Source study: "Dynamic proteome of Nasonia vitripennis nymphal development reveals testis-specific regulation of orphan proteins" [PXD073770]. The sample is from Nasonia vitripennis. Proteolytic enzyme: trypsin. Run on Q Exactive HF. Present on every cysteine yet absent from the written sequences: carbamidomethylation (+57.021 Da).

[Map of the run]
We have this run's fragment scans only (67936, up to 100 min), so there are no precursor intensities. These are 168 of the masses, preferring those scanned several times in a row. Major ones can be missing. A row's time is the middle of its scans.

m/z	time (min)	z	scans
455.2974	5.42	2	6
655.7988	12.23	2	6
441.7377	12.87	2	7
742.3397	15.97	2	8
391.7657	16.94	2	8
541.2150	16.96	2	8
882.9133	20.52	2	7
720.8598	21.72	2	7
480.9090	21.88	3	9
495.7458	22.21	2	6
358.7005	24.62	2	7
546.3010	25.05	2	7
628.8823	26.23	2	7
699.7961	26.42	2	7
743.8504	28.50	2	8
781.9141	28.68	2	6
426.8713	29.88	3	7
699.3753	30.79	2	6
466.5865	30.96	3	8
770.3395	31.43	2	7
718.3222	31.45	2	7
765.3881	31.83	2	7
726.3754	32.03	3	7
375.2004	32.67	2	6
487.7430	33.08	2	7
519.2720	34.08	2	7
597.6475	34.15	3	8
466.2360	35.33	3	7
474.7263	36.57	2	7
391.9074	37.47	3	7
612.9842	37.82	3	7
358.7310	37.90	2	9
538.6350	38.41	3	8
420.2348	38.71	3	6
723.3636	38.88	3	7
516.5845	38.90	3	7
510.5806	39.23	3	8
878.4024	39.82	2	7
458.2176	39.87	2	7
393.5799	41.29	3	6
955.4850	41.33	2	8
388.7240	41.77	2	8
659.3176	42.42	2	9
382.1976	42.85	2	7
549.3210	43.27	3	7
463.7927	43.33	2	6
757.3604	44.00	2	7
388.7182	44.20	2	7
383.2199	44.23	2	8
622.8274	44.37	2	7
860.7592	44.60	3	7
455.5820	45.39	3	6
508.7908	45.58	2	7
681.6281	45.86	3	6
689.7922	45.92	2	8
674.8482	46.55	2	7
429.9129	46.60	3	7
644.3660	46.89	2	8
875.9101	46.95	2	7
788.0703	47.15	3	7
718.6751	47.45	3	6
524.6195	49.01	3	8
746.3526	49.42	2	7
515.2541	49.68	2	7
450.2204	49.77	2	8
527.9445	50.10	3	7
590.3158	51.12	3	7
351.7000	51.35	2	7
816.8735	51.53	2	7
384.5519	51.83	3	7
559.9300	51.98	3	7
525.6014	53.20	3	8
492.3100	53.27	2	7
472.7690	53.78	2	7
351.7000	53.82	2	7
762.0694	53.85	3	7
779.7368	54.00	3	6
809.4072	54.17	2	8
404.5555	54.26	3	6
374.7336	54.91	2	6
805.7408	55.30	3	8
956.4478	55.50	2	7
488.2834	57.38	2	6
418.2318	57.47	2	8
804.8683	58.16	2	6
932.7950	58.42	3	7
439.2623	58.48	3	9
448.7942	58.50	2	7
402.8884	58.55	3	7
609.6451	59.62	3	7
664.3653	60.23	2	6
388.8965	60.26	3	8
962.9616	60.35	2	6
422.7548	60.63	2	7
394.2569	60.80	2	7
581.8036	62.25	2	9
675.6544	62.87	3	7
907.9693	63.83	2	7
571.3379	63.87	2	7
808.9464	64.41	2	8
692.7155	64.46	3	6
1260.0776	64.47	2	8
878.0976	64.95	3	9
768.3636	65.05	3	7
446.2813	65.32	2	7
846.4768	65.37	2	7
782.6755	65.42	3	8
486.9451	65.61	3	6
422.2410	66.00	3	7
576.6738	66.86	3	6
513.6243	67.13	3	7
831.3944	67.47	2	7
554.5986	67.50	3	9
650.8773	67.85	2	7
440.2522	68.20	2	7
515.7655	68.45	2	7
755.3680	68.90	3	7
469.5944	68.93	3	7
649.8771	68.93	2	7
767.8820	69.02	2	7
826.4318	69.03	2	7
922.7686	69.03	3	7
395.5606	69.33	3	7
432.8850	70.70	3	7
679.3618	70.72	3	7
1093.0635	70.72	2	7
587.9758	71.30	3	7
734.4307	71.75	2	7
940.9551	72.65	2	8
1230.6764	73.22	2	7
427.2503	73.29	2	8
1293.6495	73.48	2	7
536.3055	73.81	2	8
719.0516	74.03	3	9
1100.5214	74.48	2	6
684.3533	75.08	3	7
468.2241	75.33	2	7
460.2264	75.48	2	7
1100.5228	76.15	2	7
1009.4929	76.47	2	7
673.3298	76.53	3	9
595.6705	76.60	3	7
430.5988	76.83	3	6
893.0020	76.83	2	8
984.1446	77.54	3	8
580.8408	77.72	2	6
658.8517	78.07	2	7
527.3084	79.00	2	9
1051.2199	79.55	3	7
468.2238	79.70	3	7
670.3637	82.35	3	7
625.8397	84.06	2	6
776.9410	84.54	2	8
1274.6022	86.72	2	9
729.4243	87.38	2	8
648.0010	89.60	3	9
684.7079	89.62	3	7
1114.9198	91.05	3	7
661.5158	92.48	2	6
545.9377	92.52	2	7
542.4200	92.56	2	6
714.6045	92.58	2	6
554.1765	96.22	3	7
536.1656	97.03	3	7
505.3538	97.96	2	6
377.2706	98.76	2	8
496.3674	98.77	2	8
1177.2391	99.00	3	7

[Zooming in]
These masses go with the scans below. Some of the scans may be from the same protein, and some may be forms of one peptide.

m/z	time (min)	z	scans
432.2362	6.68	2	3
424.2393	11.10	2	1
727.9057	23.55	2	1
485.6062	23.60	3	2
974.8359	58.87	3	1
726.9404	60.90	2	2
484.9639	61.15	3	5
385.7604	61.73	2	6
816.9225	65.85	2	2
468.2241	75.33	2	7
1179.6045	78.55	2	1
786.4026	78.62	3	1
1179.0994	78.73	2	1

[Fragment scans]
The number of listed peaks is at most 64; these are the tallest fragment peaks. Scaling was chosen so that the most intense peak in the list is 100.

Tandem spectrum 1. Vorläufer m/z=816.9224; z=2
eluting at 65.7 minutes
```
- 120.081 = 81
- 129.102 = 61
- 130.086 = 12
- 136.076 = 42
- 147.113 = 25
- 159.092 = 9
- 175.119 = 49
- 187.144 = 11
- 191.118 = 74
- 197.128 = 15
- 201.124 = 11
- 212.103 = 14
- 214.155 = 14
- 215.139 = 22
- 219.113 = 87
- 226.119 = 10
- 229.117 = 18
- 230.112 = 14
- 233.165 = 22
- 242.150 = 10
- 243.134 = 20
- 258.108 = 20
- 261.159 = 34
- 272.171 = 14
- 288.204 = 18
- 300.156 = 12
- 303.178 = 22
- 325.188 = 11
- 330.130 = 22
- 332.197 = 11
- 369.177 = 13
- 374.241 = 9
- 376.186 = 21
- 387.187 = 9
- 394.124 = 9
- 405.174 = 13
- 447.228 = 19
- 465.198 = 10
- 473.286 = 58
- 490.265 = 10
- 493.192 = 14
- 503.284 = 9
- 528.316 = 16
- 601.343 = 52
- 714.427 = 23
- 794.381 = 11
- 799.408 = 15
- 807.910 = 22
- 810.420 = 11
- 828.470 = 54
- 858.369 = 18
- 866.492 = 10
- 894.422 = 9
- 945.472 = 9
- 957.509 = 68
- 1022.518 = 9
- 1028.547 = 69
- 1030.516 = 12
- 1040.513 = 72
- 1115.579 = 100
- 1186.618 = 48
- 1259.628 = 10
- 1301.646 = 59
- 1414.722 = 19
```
Sequences that fit:
- AFLDASAENIQGLQR (very high)
From: Nucleoporin Nup54 (A0A7M7GBR5)
Ion assignments: 120.081 = imm. F, 175.119 = y1, 191.118 = a2, 201.124 = int(LD-CO), 212.103 = int(ASA-H2O), 214.155 = int(IQ-CO), 219.113 = b2, 229.117 = int(LD), 230.112 = int(ASA), 233.165 = int(FL-CO), 242.150 = int(IQ), 261.159 = int(FL), 300.156 = int(LDA), 303.178 = y2, 332.197 = b3, 376.186 = int(FLD), 387.187 = int(LDAS), 447.228 = b4, 473.286 = y4, 601.343 = y5, 714.427 = y6, 807.910 = parent-H2O++, 828.470 = y7, 957.509 = y8, 1028.547 = y9, 1115.579 = y10, 1186.618 = y11, 1301.646 = y12, 1414.722 = y13

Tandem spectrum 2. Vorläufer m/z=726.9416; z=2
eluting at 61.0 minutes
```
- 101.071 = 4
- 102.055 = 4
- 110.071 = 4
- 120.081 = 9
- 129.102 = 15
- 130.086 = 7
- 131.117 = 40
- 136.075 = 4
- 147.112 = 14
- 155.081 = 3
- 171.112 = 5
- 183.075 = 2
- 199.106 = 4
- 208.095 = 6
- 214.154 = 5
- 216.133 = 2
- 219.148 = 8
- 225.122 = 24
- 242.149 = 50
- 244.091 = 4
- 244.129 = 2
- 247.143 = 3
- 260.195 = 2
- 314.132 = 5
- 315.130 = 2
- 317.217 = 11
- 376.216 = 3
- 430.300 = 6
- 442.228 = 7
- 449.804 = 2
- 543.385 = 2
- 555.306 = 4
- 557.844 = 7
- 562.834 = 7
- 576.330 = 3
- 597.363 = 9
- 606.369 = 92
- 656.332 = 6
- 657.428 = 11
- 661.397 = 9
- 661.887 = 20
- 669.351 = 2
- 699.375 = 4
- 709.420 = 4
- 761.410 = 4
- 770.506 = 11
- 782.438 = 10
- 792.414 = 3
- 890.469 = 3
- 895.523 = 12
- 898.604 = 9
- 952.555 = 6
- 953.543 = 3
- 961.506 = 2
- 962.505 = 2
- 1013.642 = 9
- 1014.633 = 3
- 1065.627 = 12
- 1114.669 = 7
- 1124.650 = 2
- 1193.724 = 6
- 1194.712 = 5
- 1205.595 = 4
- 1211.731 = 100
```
Sequences that fit:
- IQPTDKINILGLK (very high)
From: Aconitate hydratase, mitochondrial (A0A7M7IW42)
Ion assignments: 101.071 = imm. Q, 129.102 = y1-H2O, 130.086 = y1-NH3, 147.112 = y1, 171.112 = int(LG), 199.106 = int(PT), 214.154 = a2, 216.133 = int(DK-CO), 225.122 = b2-NH3, 242.149 = b2, 244.129 = int(DK), 260.195 = y2, 314.132 = int(PTD), 317.217 = y3, 430.300 = y4, 442.228 = int(PTDK), 449.804 = y8++, 543.385 = y5, 557.844 = y10++, 597.363 = y11-H2O++, 606.369 = y11++, 657.428 = y6, 661.397 = y12-H2O++, 661.887 = y12-NH3++, 669.351 = int(PTDKIN), 770.506 = y7, 898.604 = y8, 1114.669 = y10, 1193.724 = y11-H2O, 1194.712 = y11-NH3, 1211.731 = y11

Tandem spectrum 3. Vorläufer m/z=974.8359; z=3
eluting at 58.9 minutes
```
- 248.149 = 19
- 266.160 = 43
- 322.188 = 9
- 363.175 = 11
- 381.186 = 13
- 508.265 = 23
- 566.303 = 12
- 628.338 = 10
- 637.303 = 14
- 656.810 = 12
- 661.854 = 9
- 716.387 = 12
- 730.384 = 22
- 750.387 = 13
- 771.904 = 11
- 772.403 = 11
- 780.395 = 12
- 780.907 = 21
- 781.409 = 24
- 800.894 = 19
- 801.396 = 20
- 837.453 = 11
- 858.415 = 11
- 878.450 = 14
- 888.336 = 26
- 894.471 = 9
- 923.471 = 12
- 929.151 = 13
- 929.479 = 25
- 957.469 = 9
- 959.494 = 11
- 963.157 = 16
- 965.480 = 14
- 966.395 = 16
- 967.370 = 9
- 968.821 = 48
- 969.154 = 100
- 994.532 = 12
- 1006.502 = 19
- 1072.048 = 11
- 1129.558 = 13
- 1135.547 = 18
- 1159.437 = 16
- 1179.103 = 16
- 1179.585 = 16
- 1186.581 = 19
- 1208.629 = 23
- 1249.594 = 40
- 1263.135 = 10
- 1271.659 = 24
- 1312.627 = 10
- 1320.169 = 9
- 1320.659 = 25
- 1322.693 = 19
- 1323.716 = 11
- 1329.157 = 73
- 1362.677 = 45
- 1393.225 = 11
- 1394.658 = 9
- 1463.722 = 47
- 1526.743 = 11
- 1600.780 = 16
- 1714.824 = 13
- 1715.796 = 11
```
Sequences that fit:
- HKDGKVDTITLNHTLNEQQIEWFR (very high)
From: Aconitate hydratase, mitochondrial (A0A7M7IW42)
Ion assignments: 248.149 = b2-H2O, 266.160 = b2, 322.188 = y2, 363.175 = b3-H2O, 381.186 = b3, 508.265 = y3, 566.303 = b5, 637.303 = y4, 661.854 = b12++, 730.384 = b13++, 750.387 = y5, 771.904 = b14-H2O++, 772.403 = b14-H2O++ isotope, 780.395 = b7, 780.907 = b14++, 781.409 = b14++ isotope, 800.894 = y12++, 801.396 = y12++ isotope, 837.453 = b15++, 878.450 = y6, 894.471 = b16++, 968.821 = parent-H2O+++, 969.154 = parent-NH3+++, 994.532 = b9, 1006.502 = y7, 1072.048 = y17++, 1129.558 = y18++, 1135.547 = y8, 1179.103 = y19++, 1249.594 = y9, 1263.135 = y21-NH3++, 1271.659 = y21++, 1320.169 = y22-H2O++, 1320.659 = y22-NH3++, 1322.693 = b12, 1329.157 = y22++, 1362.677 = y10, 1393.225 = y23++, 1463.722 = y11, 1600.780 = y12, 1714.824 = y13

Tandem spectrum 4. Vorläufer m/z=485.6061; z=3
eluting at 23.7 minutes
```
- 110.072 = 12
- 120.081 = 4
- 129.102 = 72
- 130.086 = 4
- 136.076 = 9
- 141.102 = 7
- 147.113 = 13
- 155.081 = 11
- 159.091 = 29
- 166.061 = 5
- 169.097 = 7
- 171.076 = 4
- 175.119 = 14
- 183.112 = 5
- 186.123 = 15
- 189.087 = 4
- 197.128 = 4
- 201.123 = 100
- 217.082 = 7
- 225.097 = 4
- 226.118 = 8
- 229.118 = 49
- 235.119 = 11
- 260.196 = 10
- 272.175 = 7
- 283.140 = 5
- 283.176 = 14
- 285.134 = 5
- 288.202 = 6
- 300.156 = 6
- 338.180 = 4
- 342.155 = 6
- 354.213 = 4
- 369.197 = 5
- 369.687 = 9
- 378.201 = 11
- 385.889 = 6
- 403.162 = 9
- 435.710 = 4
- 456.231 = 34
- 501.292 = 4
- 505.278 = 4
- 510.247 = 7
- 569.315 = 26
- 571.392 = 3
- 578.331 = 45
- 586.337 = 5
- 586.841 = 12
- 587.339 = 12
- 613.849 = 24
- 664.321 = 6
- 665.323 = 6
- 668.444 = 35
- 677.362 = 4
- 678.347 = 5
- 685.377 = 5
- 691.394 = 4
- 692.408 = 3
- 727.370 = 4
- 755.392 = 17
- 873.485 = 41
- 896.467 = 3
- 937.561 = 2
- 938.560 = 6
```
Sequences that fit:
- DLAPGKPVKCEIK (very high)
From: Aconitate hydratase, mitochondrial (A0A7M7IW42)
Ion assignments: 129.102 = y1-H2O, 130.086 = y1-NH3, 147.113 = y1, 201.123 = a2, 226.118 = int(APG), 229.118 = b2, 260.196 = y2, 283.176 = int(PGK), 300.156 = b3, 354.213 = int(APGK), 385.889 = y10+++, 501.292 = y8++, 578.331 = y10++, 613.849 = y11++, 677.362 = y5, 873.485 = y7
Another precursor seems to contribute: TDWISHGR/2 at m/z 486.24, with 175.119 = y1, 217.082 = b2, 369.197 = y3, 403.162 = b3, 456.231 = y4, 569.315 = y5, 755.392 = y6

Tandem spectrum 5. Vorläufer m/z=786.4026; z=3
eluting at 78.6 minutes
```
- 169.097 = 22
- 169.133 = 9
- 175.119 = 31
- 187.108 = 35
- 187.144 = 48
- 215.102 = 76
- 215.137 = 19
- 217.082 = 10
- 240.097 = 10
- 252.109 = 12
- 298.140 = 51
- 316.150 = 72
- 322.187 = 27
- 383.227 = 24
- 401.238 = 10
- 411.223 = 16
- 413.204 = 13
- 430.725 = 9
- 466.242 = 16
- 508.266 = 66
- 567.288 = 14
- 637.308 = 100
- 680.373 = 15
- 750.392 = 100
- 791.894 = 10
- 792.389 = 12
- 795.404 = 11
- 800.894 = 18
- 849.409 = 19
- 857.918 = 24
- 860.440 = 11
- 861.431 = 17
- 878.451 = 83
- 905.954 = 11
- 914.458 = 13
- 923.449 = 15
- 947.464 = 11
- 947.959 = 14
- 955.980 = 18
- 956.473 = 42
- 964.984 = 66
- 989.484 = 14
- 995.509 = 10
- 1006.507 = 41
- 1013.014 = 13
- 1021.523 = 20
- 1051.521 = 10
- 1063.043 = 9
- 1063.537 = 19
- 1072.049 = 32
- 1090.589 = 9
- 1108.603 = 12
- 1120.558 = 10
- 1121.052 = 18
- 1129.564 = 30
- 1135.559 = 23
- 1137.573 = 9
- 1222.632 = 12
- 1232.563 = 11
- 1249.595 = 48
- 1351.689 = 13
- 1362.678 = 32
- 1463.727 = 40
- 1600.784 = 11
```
Against scan 3, this peptide measures about 565.30 Da lighter. The peaks in common include that scan's y8, y9, y10, y11, y12, y12++, y17++ and y18++. Shifted by that mass: scan 3's b7 to 215.102 (b2 here).
Sequences that fit:
- VDTITLNHTLNEQQIEWFR (very high)
From: Aconitate hydratase, mitochondrial (A0A7M7IW42)
Ion assignments: 175.119 = y1, 187.108 = a2, 187.144 = int(TI-CO), 215.102 = b2, 215.137 = int(TI), 217.082 = int(DT), 252.109 = int(NH), 298.140 = b3-H2O, 316.150 = b3, 322.187 = y2, 411.223 = b4-H2O, 430.725 = y6-H2O++, 466.242 = int(TLNH), 508.266 = y3, 637.308 = y4, 750.392 = y5, 791.894 = y12-H2O++, 792.389 = y12-NH3++, 795.404 = b14-H2O++, 800.894 = y12++, 849.409 = y13-NH3++, 857.918 = y13++, 860.440 = y6-H2O, 861.431 = y6-NH3, 878.451 = y6, 905.954 = y14-NH3++, 914.458 = y14++, 955.980 = y15-H2O++, 956.473 = y15-NH3++, 964.984 = y15++, 989.484 = y7-NH3, 995.509 = b9, 1006.507 = y7, 1013.014 = y16-NH3++, 1021.523 = y16++, 1063.043 = y17-H2O++, 1063.537 = y17-NH3++, 1072.049 = y17++, 1090.589 = b10-H2O, 1108.603 = b10, 1120.558 = y18-H2O++, 1121.052 = y18-NH3++, 1129.564 = y18++, 1135.559 = y8, 1222.632 = b11, 1232.563 = y9-NH3, 1249.595 = y9, 1351.689 = b12, 1362.678 = y10, 1463.727 = y11, 1600.784 = y12

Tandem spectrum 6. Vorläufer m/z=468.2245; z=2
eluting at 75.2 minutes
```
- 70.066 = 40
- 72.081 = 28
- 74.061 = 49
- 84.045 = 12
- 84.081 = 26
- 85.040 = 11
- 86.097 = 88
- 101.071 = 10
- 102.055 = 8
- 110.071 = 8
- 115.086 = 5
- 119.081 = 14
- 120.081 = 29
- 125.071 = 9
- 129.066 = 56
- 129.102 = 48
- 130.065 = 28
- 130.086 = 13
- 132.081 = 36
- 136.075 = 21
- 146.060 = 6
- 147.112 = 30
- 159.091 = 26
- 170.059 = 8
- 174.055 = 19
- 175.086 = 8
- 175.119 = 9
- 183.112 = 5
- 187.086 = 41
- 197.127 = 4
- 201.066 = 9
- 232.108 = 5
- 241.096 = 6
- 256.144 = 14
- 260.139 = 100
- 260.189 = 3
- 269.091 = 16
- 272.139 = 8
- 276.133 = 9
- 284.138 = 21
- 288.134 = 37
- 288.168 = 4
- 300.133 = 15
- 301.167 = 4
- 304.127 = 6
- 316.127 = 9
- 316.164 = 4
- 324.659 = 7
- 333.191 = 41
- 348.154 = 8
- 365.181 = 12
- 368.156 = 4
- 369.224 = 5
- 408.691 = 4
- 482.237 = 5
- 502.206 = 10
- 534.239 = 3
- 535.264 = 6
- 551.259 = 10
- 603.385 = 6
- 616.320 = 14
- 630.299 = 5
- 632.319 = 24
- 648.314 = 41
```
Sequences that fit: not identified

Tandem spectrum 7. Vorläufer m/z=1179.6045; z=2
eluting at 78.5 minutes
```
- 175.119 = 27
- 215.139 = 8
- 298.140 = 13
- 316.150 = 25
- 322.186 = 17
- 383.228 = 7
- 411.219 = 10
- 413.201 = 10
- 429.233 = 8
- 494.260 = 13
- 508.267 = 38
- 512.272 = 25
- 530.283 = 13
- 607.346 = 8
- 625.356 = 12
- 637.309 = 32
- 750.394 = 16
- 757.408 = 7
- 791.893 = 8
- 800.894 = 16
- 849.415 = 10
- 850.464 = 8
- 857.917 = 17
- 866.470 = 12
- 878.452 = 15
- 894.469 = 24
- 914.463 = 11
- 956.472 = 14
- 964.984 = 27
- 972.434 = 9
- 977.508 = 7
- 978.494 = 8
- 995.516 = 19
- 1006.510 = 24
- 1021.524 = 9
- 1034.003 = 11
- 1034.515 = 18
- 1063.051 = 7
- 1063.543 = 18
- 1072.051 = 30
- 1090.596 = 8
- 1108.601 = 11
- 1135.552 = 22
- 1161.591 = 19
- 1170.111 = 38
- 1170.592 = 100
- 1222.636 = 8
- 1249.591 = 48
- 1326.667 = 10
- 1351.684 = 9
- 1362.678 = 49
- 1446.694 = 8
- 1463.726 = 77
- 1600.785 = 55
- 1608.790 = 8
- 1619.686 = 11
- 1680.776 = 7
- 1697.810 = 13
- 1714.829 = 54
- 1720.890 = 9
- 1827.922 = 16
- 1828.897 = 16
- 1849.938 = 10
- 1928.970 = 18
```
Sequences that fit:
- VDTITLNHTLNEQQIEWFR as its M+1 isotope (very high)
From: Aconitate hydratase, mitochondrial (A0A7M7IW42)
Ion assignments: 175.119 = y1, 215.139 = int(TI), 298.140 = b3-H2O, 316.150 = b3, 322.186 = y2, 411.219 = b4-H2O, 429.233 = b4, 508.267 = y3, 512.272 = b5-H2O, 530.283 = b5, 625.356 = b6-H2O, 637.309 = y4, 750.394 = y5, 757.408 = b7, 791.893 = y12-H2O++, 800.894 = y12++, 857.917 = y13++, 866.470 = a8, 878.452 = y6, 894.469 = b8, 914.463 = y14++, 956.472 = y15-NH3++, 964.984 = y15++, 977.508 = b9-H2O, 978.494 = b9-NH3, 995.516 = b9, 1006.510 = y7, 1021.524 = y16++, 1063.051 = y17-H2O++, 1063.543 = y17-NH3++, 1072.051 = y17++, 1090.596 = b10-H2O, 1108.601 = b10, 1135.552 = y8, 1170.592 = parent-NH3++, 1222.636 = b11, 1249.591 = y9, 1351.684 = b12, 1362.678 = y10, 1446.694 = y11-NH3, 1463.726 = y11, 1600.785 = y12, 1697.810 = y13-NH3, 1714.829 = y13, 1720.890 = b15, 1827.922 = y14, 1849.938 = b16, 1928.970 = y15

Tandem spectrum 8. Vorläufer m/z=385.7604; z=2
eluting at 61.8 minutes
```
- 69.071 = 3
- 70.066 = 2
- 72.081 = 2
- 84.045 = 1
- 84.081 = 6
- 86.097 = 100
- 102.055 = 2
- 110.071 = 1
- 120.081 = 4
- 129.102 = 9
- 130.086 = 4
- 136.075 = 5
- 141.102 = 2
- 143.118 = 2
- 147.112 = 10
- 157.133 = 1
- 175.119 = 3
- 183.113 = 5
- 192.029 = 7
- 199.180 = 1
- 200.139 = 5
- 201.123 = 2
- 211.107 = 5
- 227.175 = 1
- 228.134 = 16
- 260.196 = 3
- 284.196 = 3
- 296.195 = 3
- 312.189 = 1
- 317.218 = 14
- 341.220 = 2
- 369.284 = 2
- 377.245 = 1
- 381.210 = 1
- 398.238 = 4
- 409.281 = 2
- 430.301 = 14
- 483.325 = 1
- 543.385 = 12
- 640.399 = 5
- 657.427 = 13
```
Against scan 2, this peptide measures about 682.36 Da lighter. Shared peaks include scan 2's y1, y2, y3, y4, y5 and y6.
Sequences that fit:
- INILGLK (very high)
From: Aconitate hydratase, mitochondrial (A0A7M7IW42)
Ion assignments: 84.081 = imm. K-NH3, 86.097 = imm. L/I, 129.102 = y1-H2O, 130.086 = y1-NH3, 147.112 = y1, 199.180 = int(IL-CO), 200.139 = a2, 211.107 = b2-NH3, 227.175 = int(IL), 228.134 = b2, 260.196 = y2, 284.196 = int(ILG), 317.218 = y3, 341.220 = b3, 377.245 = parent-NH3++, 398.238 = int(NILG), 430.301 = y4, 543.385 = y5, 640.399 = y6-NH3, 657.427 = y6

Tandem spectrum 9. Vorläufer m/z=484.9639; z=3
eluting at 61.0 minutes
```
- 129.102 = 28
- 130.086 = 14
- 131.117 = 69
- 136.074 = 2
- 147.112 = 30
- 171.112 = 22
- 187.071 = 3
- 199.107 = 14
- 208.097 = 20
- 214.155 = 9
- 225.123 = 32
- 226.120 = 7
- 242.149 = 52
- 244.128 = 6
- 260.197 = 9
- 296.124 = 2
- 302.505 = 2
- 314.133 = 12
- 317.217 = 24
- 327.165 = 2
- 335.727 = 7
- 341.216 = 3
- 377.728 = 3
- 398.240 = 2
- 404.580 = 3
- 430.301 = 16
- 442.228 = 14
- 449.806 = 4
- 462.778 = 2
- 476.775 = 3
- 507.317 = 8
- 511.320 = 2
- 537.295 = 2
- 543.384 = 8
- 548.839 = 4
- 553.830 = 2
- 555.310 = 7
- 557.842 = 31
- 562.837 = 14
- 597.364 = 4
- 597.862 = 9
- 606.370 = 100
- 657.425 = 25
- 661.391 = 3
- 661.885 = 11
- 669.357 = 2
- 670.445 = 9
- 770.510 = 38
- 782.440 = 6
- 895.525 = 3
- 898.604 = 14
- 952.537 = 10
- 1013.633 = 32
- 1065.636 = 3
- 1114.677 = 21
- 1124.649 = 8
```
The same neutral mass as scan 2, at another charge and at about the same time. Shared peaks include scan 2's y5, y6, y7, y8, y8++, y10, y10++ and y11++.
Sequences that fit:
- IQPTDKINILGLK (very high)
From: Aconitate hydratase, mitochondrial (A0A7M7IW42)
Ion assignments: 129.102 = y1-H2O, 130.086 = y1-NH3, 147.112 = y1, 171.112 = int(LG), 199.107 = int(PT), 214.155 = a2, 225.123 = b2-NH3, 242.149 = b2, 244.128 = int(DK), 260.197 = y2, 296.124 = int(PTD-H2O), 314.133 = int(PTD), 317.217 = y3, 327.165 = int(QPT), 341.216 = int(INI), 398.240 = int(NILG), 404.580 = y11+++, 430.301 = y4, 442.228 = int(PTDK), 449.806 = y8++, 507.317 = y9++, 543.384 = y5, 548.839 = y10-H2O++, 555.310 = int(PTDKI), 557.842 = y10++, 597.364 = y11-H2O++, 597.862 = y11-NH3++, 606.370 = y11++, 657.425 = y6, 661.391 = y12-H2O++, 661.885 = y12-NH3++, 669.357 = int(PTDKIN), 770.510 = y7, 898.604 = y8, 1013.633 = y9, 1114.677 = y10

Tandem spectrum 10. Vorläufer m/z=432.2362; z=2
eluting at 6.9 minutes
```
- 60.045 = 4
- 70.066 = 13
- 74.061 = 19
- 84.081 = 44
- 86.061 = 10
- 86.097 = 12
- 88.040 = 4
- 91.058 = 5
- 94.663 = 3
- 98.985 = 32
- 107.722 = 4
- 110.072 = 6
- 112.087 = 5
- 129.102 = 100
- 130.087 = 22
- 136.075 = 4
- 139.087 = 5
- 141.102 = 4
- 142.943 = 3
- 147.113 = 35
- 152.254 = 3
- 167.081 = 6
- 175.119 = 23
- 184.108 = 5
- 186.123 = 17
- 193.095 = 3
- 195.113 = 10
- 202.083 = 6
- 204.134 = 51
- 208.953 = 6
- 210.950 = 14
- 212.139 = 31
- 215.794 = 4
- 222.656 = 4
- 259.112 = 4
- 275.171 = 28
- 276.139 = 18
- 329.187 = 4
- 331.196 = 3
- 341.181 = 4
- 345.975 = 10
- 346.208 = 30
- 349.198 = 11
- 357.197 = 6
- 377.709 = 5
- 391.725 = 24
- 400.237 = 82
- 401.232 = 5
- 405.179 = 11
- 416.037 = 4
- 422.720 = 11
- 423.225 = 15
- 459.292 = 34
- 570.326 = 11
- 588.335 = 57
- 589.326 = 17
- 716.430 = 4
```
Sequences that fit:
- M(+15.99)KEIAAGK (very high)
From: Aconitate hydratase, mitochondrial (A0A7M7IW42)
Ion assignments: 84.081 = imm. K-NH3, 86.097 = imm. L/I, 129.102 = y1-H2O, 130.087 = y1-NH3, 147.113 = y1, 186.123 = y2-H2O, 204.134 = y2, 212.139 = b2-CH4SO, 259.112 = b2-NH3, 275.171 = y3, 276.139 = b2, 341.181 = b3-CH4SO, 346.208 = y4, 400.237 = parent-CH4SO++, 405.179 = b3, 459.292 = y5, 570.326 = y6-H2O, 588.335 = y6, 716.430 = y7

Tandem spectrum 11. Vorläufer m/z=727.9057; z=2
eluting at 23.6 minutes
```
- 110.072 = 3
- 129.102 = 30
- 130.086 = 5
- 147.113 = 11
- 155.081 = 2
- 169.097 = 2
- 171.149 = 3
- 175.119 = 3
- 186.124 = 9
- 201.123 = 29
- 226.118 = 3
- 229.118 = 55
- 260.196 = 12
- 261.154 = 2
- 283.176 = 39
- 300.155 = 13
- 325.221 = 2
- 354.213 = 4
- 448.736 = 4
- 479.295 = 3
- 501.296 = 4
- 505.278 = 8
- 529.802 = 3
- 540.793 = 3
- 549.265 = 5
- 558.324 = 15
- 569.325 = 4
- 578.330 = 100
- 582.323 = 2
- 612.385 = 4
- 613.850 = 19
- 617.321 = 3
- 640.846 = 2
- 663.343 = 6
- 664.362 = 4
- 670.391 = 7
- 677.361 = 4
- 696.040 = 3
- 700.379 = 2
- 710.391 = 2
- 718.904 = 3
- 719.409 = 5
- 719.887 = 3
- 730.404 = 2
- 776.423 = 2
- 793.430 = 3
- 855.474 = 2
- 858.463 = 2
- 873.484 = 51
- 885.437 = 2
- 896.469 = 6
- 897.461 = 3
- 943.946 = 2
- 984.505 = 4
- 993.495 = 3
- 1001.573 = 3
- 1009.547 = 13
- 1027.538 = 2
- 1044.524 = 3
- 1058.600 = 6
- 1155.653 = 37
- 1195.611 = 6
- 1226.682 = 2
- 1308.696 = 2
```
The same neutral mass as scan 4, at another charge and at about the same time. Recurring here: that scan's b3, y1, y2, y5, y7, y8++, y10++ and y11++.
Sequences that fit:
- DLAPGKPVKCEIK (very high)
From: Aconitate hydratase, mitochondrial (A0A7M7IW42)
Ion assignments: 129.102 = y1-H2O, 130.086 = y1-NH3, 147.113 = y1, 155.081 = int(PG), 169.097 = int(AP), 186.124 = int(GK), 201.123 = a2, 226.118 = int(APG), 229.118 = b2, 260.196 = y2, 283.176 = int(PGK), 300.155 = b3, 325.221 = int(KPV), 354.213 = int(APGK), 479.295 = int(PGKPV), 501.296 = y8++, 529.802 = y9++, 549.265 = y4, 569.325 = y10-H2O++, 578.330 = y10++, 582.323 = b6, 613.850 = y11++, 670.391 = y12++, 677.361 = y5, 718.904 = parent-H2O++, 719.409 = parent-H2O++ isotope, 855.474 = y7-H2O, 873.484 = y7, 1001.573 = y8, 1058.600 = y9, 1155.653 = y10, 1195.611 = b11, 1226.682 = y11, 1308.696 = b12
Another precursor seems to contribute: KKHNDAVAEM(+15.99)GEQIDQLNK/3 at m/z 728.70, with 261.154 = y2, 617.321 = y5, 730.404 = y6, 793.430 = b7, 858.463 = y7, 1044.524 = y9

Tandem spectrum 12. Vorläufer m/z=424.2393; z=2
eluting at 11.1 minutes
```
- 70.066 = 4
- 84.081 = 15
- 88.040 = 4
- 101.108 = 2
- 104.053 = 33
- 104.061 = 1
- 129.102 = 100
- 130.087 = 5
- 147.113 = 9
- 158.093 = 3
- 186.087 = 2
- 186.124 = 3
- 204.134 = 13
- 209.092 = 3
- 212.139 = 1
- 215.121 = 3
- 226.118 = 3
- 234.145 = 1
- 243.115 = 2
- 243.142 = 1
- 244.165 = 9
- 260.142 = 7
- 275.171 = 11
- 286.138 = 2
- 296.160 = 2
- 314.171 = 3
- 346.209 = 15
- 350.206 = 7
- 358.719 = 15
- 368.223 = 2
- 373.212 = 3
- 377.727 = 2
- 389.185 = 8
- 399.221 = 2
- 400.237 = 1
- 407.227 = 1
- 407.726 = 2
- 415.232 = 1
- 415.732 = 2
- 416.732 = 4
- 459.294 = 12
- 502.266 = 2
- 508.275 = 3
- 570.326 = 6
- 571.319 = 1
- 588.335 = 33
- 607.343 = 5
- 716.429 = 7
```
Relative to scan 10, this peptide measures about 15.99 Da lighter. Recurring here: that scan's y1, y2, y3, y4, y5, y6 and y7. Moved by the same mass: that scan's b2 to 260.142, b3 to 389.185.
Sequences that fit:
- MKEIAAGK (very high)
From: Aconitate hydratase, mitochondrial (A0A7M7IW42)
Ion assignments: 84.081 = imm. K-NH3, 101.108 = imm. K, 104.053 = imm. M, 129.102 = y1-H2O, 130.087 = y1-NH3, 147.113 = y1, 186.124 = y2-H2O, 204.134 = y2, 243.115 = b2-NH3, 260.142 = b2, 275.171 = y3, 296.160 = int(EIA-H2O), 314.171 = int(EIA), 346.209 = y4, 350.206 = y7-NH3++, 358.719 = y7++, 389.185 = b3, 415.232 = parent-H2O++, 459.294 = y5, 502.266 = b4, 570.326 = y6-H2O, 588.335 = y6, 716.429 = y7

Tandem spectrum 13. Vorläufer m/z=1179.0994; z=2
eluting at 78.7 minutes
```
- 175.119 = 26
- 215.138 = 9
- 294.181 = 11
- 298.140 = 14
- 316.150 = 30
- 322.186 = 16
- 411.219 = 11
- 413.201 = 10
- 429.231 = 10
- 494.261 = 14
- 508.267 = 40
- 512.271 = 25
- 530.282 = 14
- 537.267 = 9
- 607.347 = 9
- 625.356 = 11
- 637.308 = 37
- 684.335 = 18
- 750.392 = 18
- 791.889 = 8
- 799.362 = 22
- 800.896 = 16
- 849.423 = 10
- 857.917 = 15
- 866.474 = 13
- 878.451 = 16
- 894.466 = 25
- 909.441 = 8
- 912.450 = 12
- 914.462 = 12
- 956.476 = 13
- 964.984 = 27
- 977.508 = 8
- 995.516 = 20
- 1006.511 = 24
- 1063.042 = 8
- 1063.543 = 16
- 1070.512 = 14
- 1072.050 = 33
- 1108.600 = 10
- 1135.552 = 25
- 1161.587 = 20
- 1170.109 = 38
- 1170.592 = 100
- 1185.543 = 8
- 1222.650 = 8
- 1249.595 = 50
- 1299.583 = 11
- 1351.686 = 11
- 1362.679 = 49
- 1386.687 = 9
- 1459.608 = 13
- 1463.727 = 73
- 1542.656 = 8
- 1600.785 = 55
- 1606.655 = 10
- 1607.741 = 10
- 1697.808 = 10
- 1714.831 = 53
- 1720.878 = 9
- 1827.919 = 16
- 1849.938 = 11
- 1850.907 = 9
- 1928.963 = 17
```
Same neutral mass as scan 5, in a different charge state and at about the same time. Shared peaks include scan 5's y10, y11, y12, y12++, y13++, y14++, y15++ and y17++.
Sequences that fit:
- VDTITLNHTLNEQQIEWFR (very high)
From: Aconitate hydratase, mitochondrial (A0A7M7IW42)
Ion assignments: 175.119 = y1, 215.138 = int(TI), 298.140 = b3-H2O, 316.150 = b3, 322.186 = y2, 411.219 = b4-H2O, 429.231 = b4, 508.267 = y3, 512.271 = b5-H2O, 530.282 = b5, 625.356 = b6-H2O, 637.308 = y4, 750.392 = y5, 791.889 = y12-H2O++, 800.896 = y12++, 857.917 = y13++, 866.474 = a8, 878.451 = y6, 894.466 = b8, 914.462 = y14++, 956.476 = y15-NH3++, 964.984 = y15++, 977.508 = b9-H2O, 995.516 = b9, 1006.511 = y7, 1063.042 = y17-H2O++, 1063.543 = y17-NH3++, 1072.050 = y17++, 1108.600 = b10, 1135.552 = y8, 1170.592 = parent-NH3++, 1222.650 = b11, 1249.595 = y9, 1351.686 = b12, 1362.679 = y10, 1463.727 = y11, 1600.785 = y12, 1697.808 = y13-NH3, 1714.831 = y13, 1720.878 = b15, 1827.919 = y14, 1849.938 = b16, 1928.963 = y15

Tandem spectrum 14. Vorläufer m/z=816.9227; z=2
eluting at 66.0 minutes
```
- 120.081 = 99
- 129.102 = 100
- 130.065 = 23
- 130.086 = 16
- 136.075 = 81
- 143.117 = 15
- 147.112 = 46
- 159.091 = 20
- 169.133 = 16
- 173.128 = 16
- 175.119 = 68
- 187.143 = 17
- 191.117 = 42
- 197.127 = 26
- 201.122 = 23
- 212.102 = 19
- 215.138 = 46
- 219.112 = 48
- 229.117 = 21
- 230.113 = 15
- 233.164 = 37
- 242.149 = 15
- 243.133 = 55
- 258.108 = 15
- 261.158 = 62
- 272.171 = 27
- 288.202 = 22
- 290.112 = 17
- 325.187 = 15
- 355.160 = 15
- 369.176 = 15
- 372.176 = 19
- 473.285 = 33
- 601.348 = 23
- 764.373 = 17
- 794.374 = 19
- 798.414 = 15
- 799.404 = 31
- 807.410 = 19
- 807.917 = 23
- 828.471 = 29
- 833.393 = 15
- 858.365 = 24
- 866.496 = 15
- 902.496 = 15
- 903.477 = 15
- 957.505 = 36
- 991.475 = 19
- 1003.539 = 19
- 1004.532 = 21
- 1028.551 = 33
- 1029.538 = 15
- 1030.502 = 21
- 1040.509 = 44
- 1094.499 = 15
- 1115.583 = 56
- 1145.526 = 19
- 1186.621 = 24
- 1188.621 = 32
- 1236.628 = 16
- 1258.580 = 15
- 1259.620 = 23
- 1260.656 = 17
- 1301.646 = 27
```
Same precursor as scan 1 and at about the same time. Recurring here: scan 1's y4, y5, y7, y8, y9, y10, y11 and y12.
Sequences that fit:
- AFLDASAENIQGLQR (very high)
From: Nucleoporin Nup54 (A0A7M7GBR5)
Ion assignments: 120.081 = imm. F, 175.119 = y1, 191.117 = a2, 212.102 = int(ASA-H2O), 219.112 = b2, 230.113 = int(ASA), 473.285 = y4, 601.348 = y5, 807.917 = parent-H2O++, 828.471 = y7, 957.505 = y8, 1028.551 = y9, 1115.583 = y10, 1186.621 = y11, 1301.646 = y12

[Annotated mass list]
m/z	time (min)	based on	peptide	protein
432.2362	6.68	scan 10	M(+15.99)KEIAAGK	Aconitate hydratase, mitochondrial (A0A7M7IW42)
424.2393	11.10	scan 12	MKEIAAGK	Aconitate hydratase, mitochondrial (A0A7M7IW42)
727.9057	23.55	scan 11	DLAPGKPVKCEIK	Aconitate hydratase, mitochondrial (A0A7M7IW42)
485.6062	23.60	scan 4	DLAPGKPVKCEIK	Aconitate hydratase, mitochondrial (A0A7M7IW42)
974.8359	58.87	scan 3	HKDGKVDTITLNHTLNEQQIEWFR	Aconitate hydratase, mitochondrial (A0A7M7IW42)
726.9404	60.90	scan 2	IQPTDKINILGLK	Aconitate hydratase, mitochondrial (A0A7M7IW42)
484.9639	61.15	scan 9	IQPTDKINILGLK	Aconitate hydratase, mitochondrial (A0A7M7IW42)
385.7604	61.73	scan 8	INILGLK	Aconitate hydratase, mitochondrial (A0A7M7IW42)
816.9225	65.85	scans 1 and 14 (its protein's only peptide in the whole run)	AFLDASAENIQGLQR	Nucleoporin Nup54 (A0A7M7GBR5) (rests on one peptide)
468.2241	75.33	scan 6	not assigned	-
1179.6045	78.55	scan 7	VDTITLNHTLNEQQIEWFR as its M+1 isotope	Aconitate hydratase, mitochondrial (A0A7M7IW42)
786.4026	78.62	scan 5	VDTITLNHTLNEQQIEWFR	Aconitate hydratase, mitochondrial (A0A7M7IW42)
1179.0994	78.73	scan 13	VDTITLNHTLNEQQIEWFR	Aconitate hydratase, mitochondrial (A0A7M7IW42)

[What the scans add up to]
- Scans 2, 3, 4, 5, 7, 8, 9, 10, 11, 12 and 13: 6 peptides of Aconitate hydratase, mitochondrial (A0A7M7IW42). These scans cover residues 724-773 and 781-788 of its 788 residues.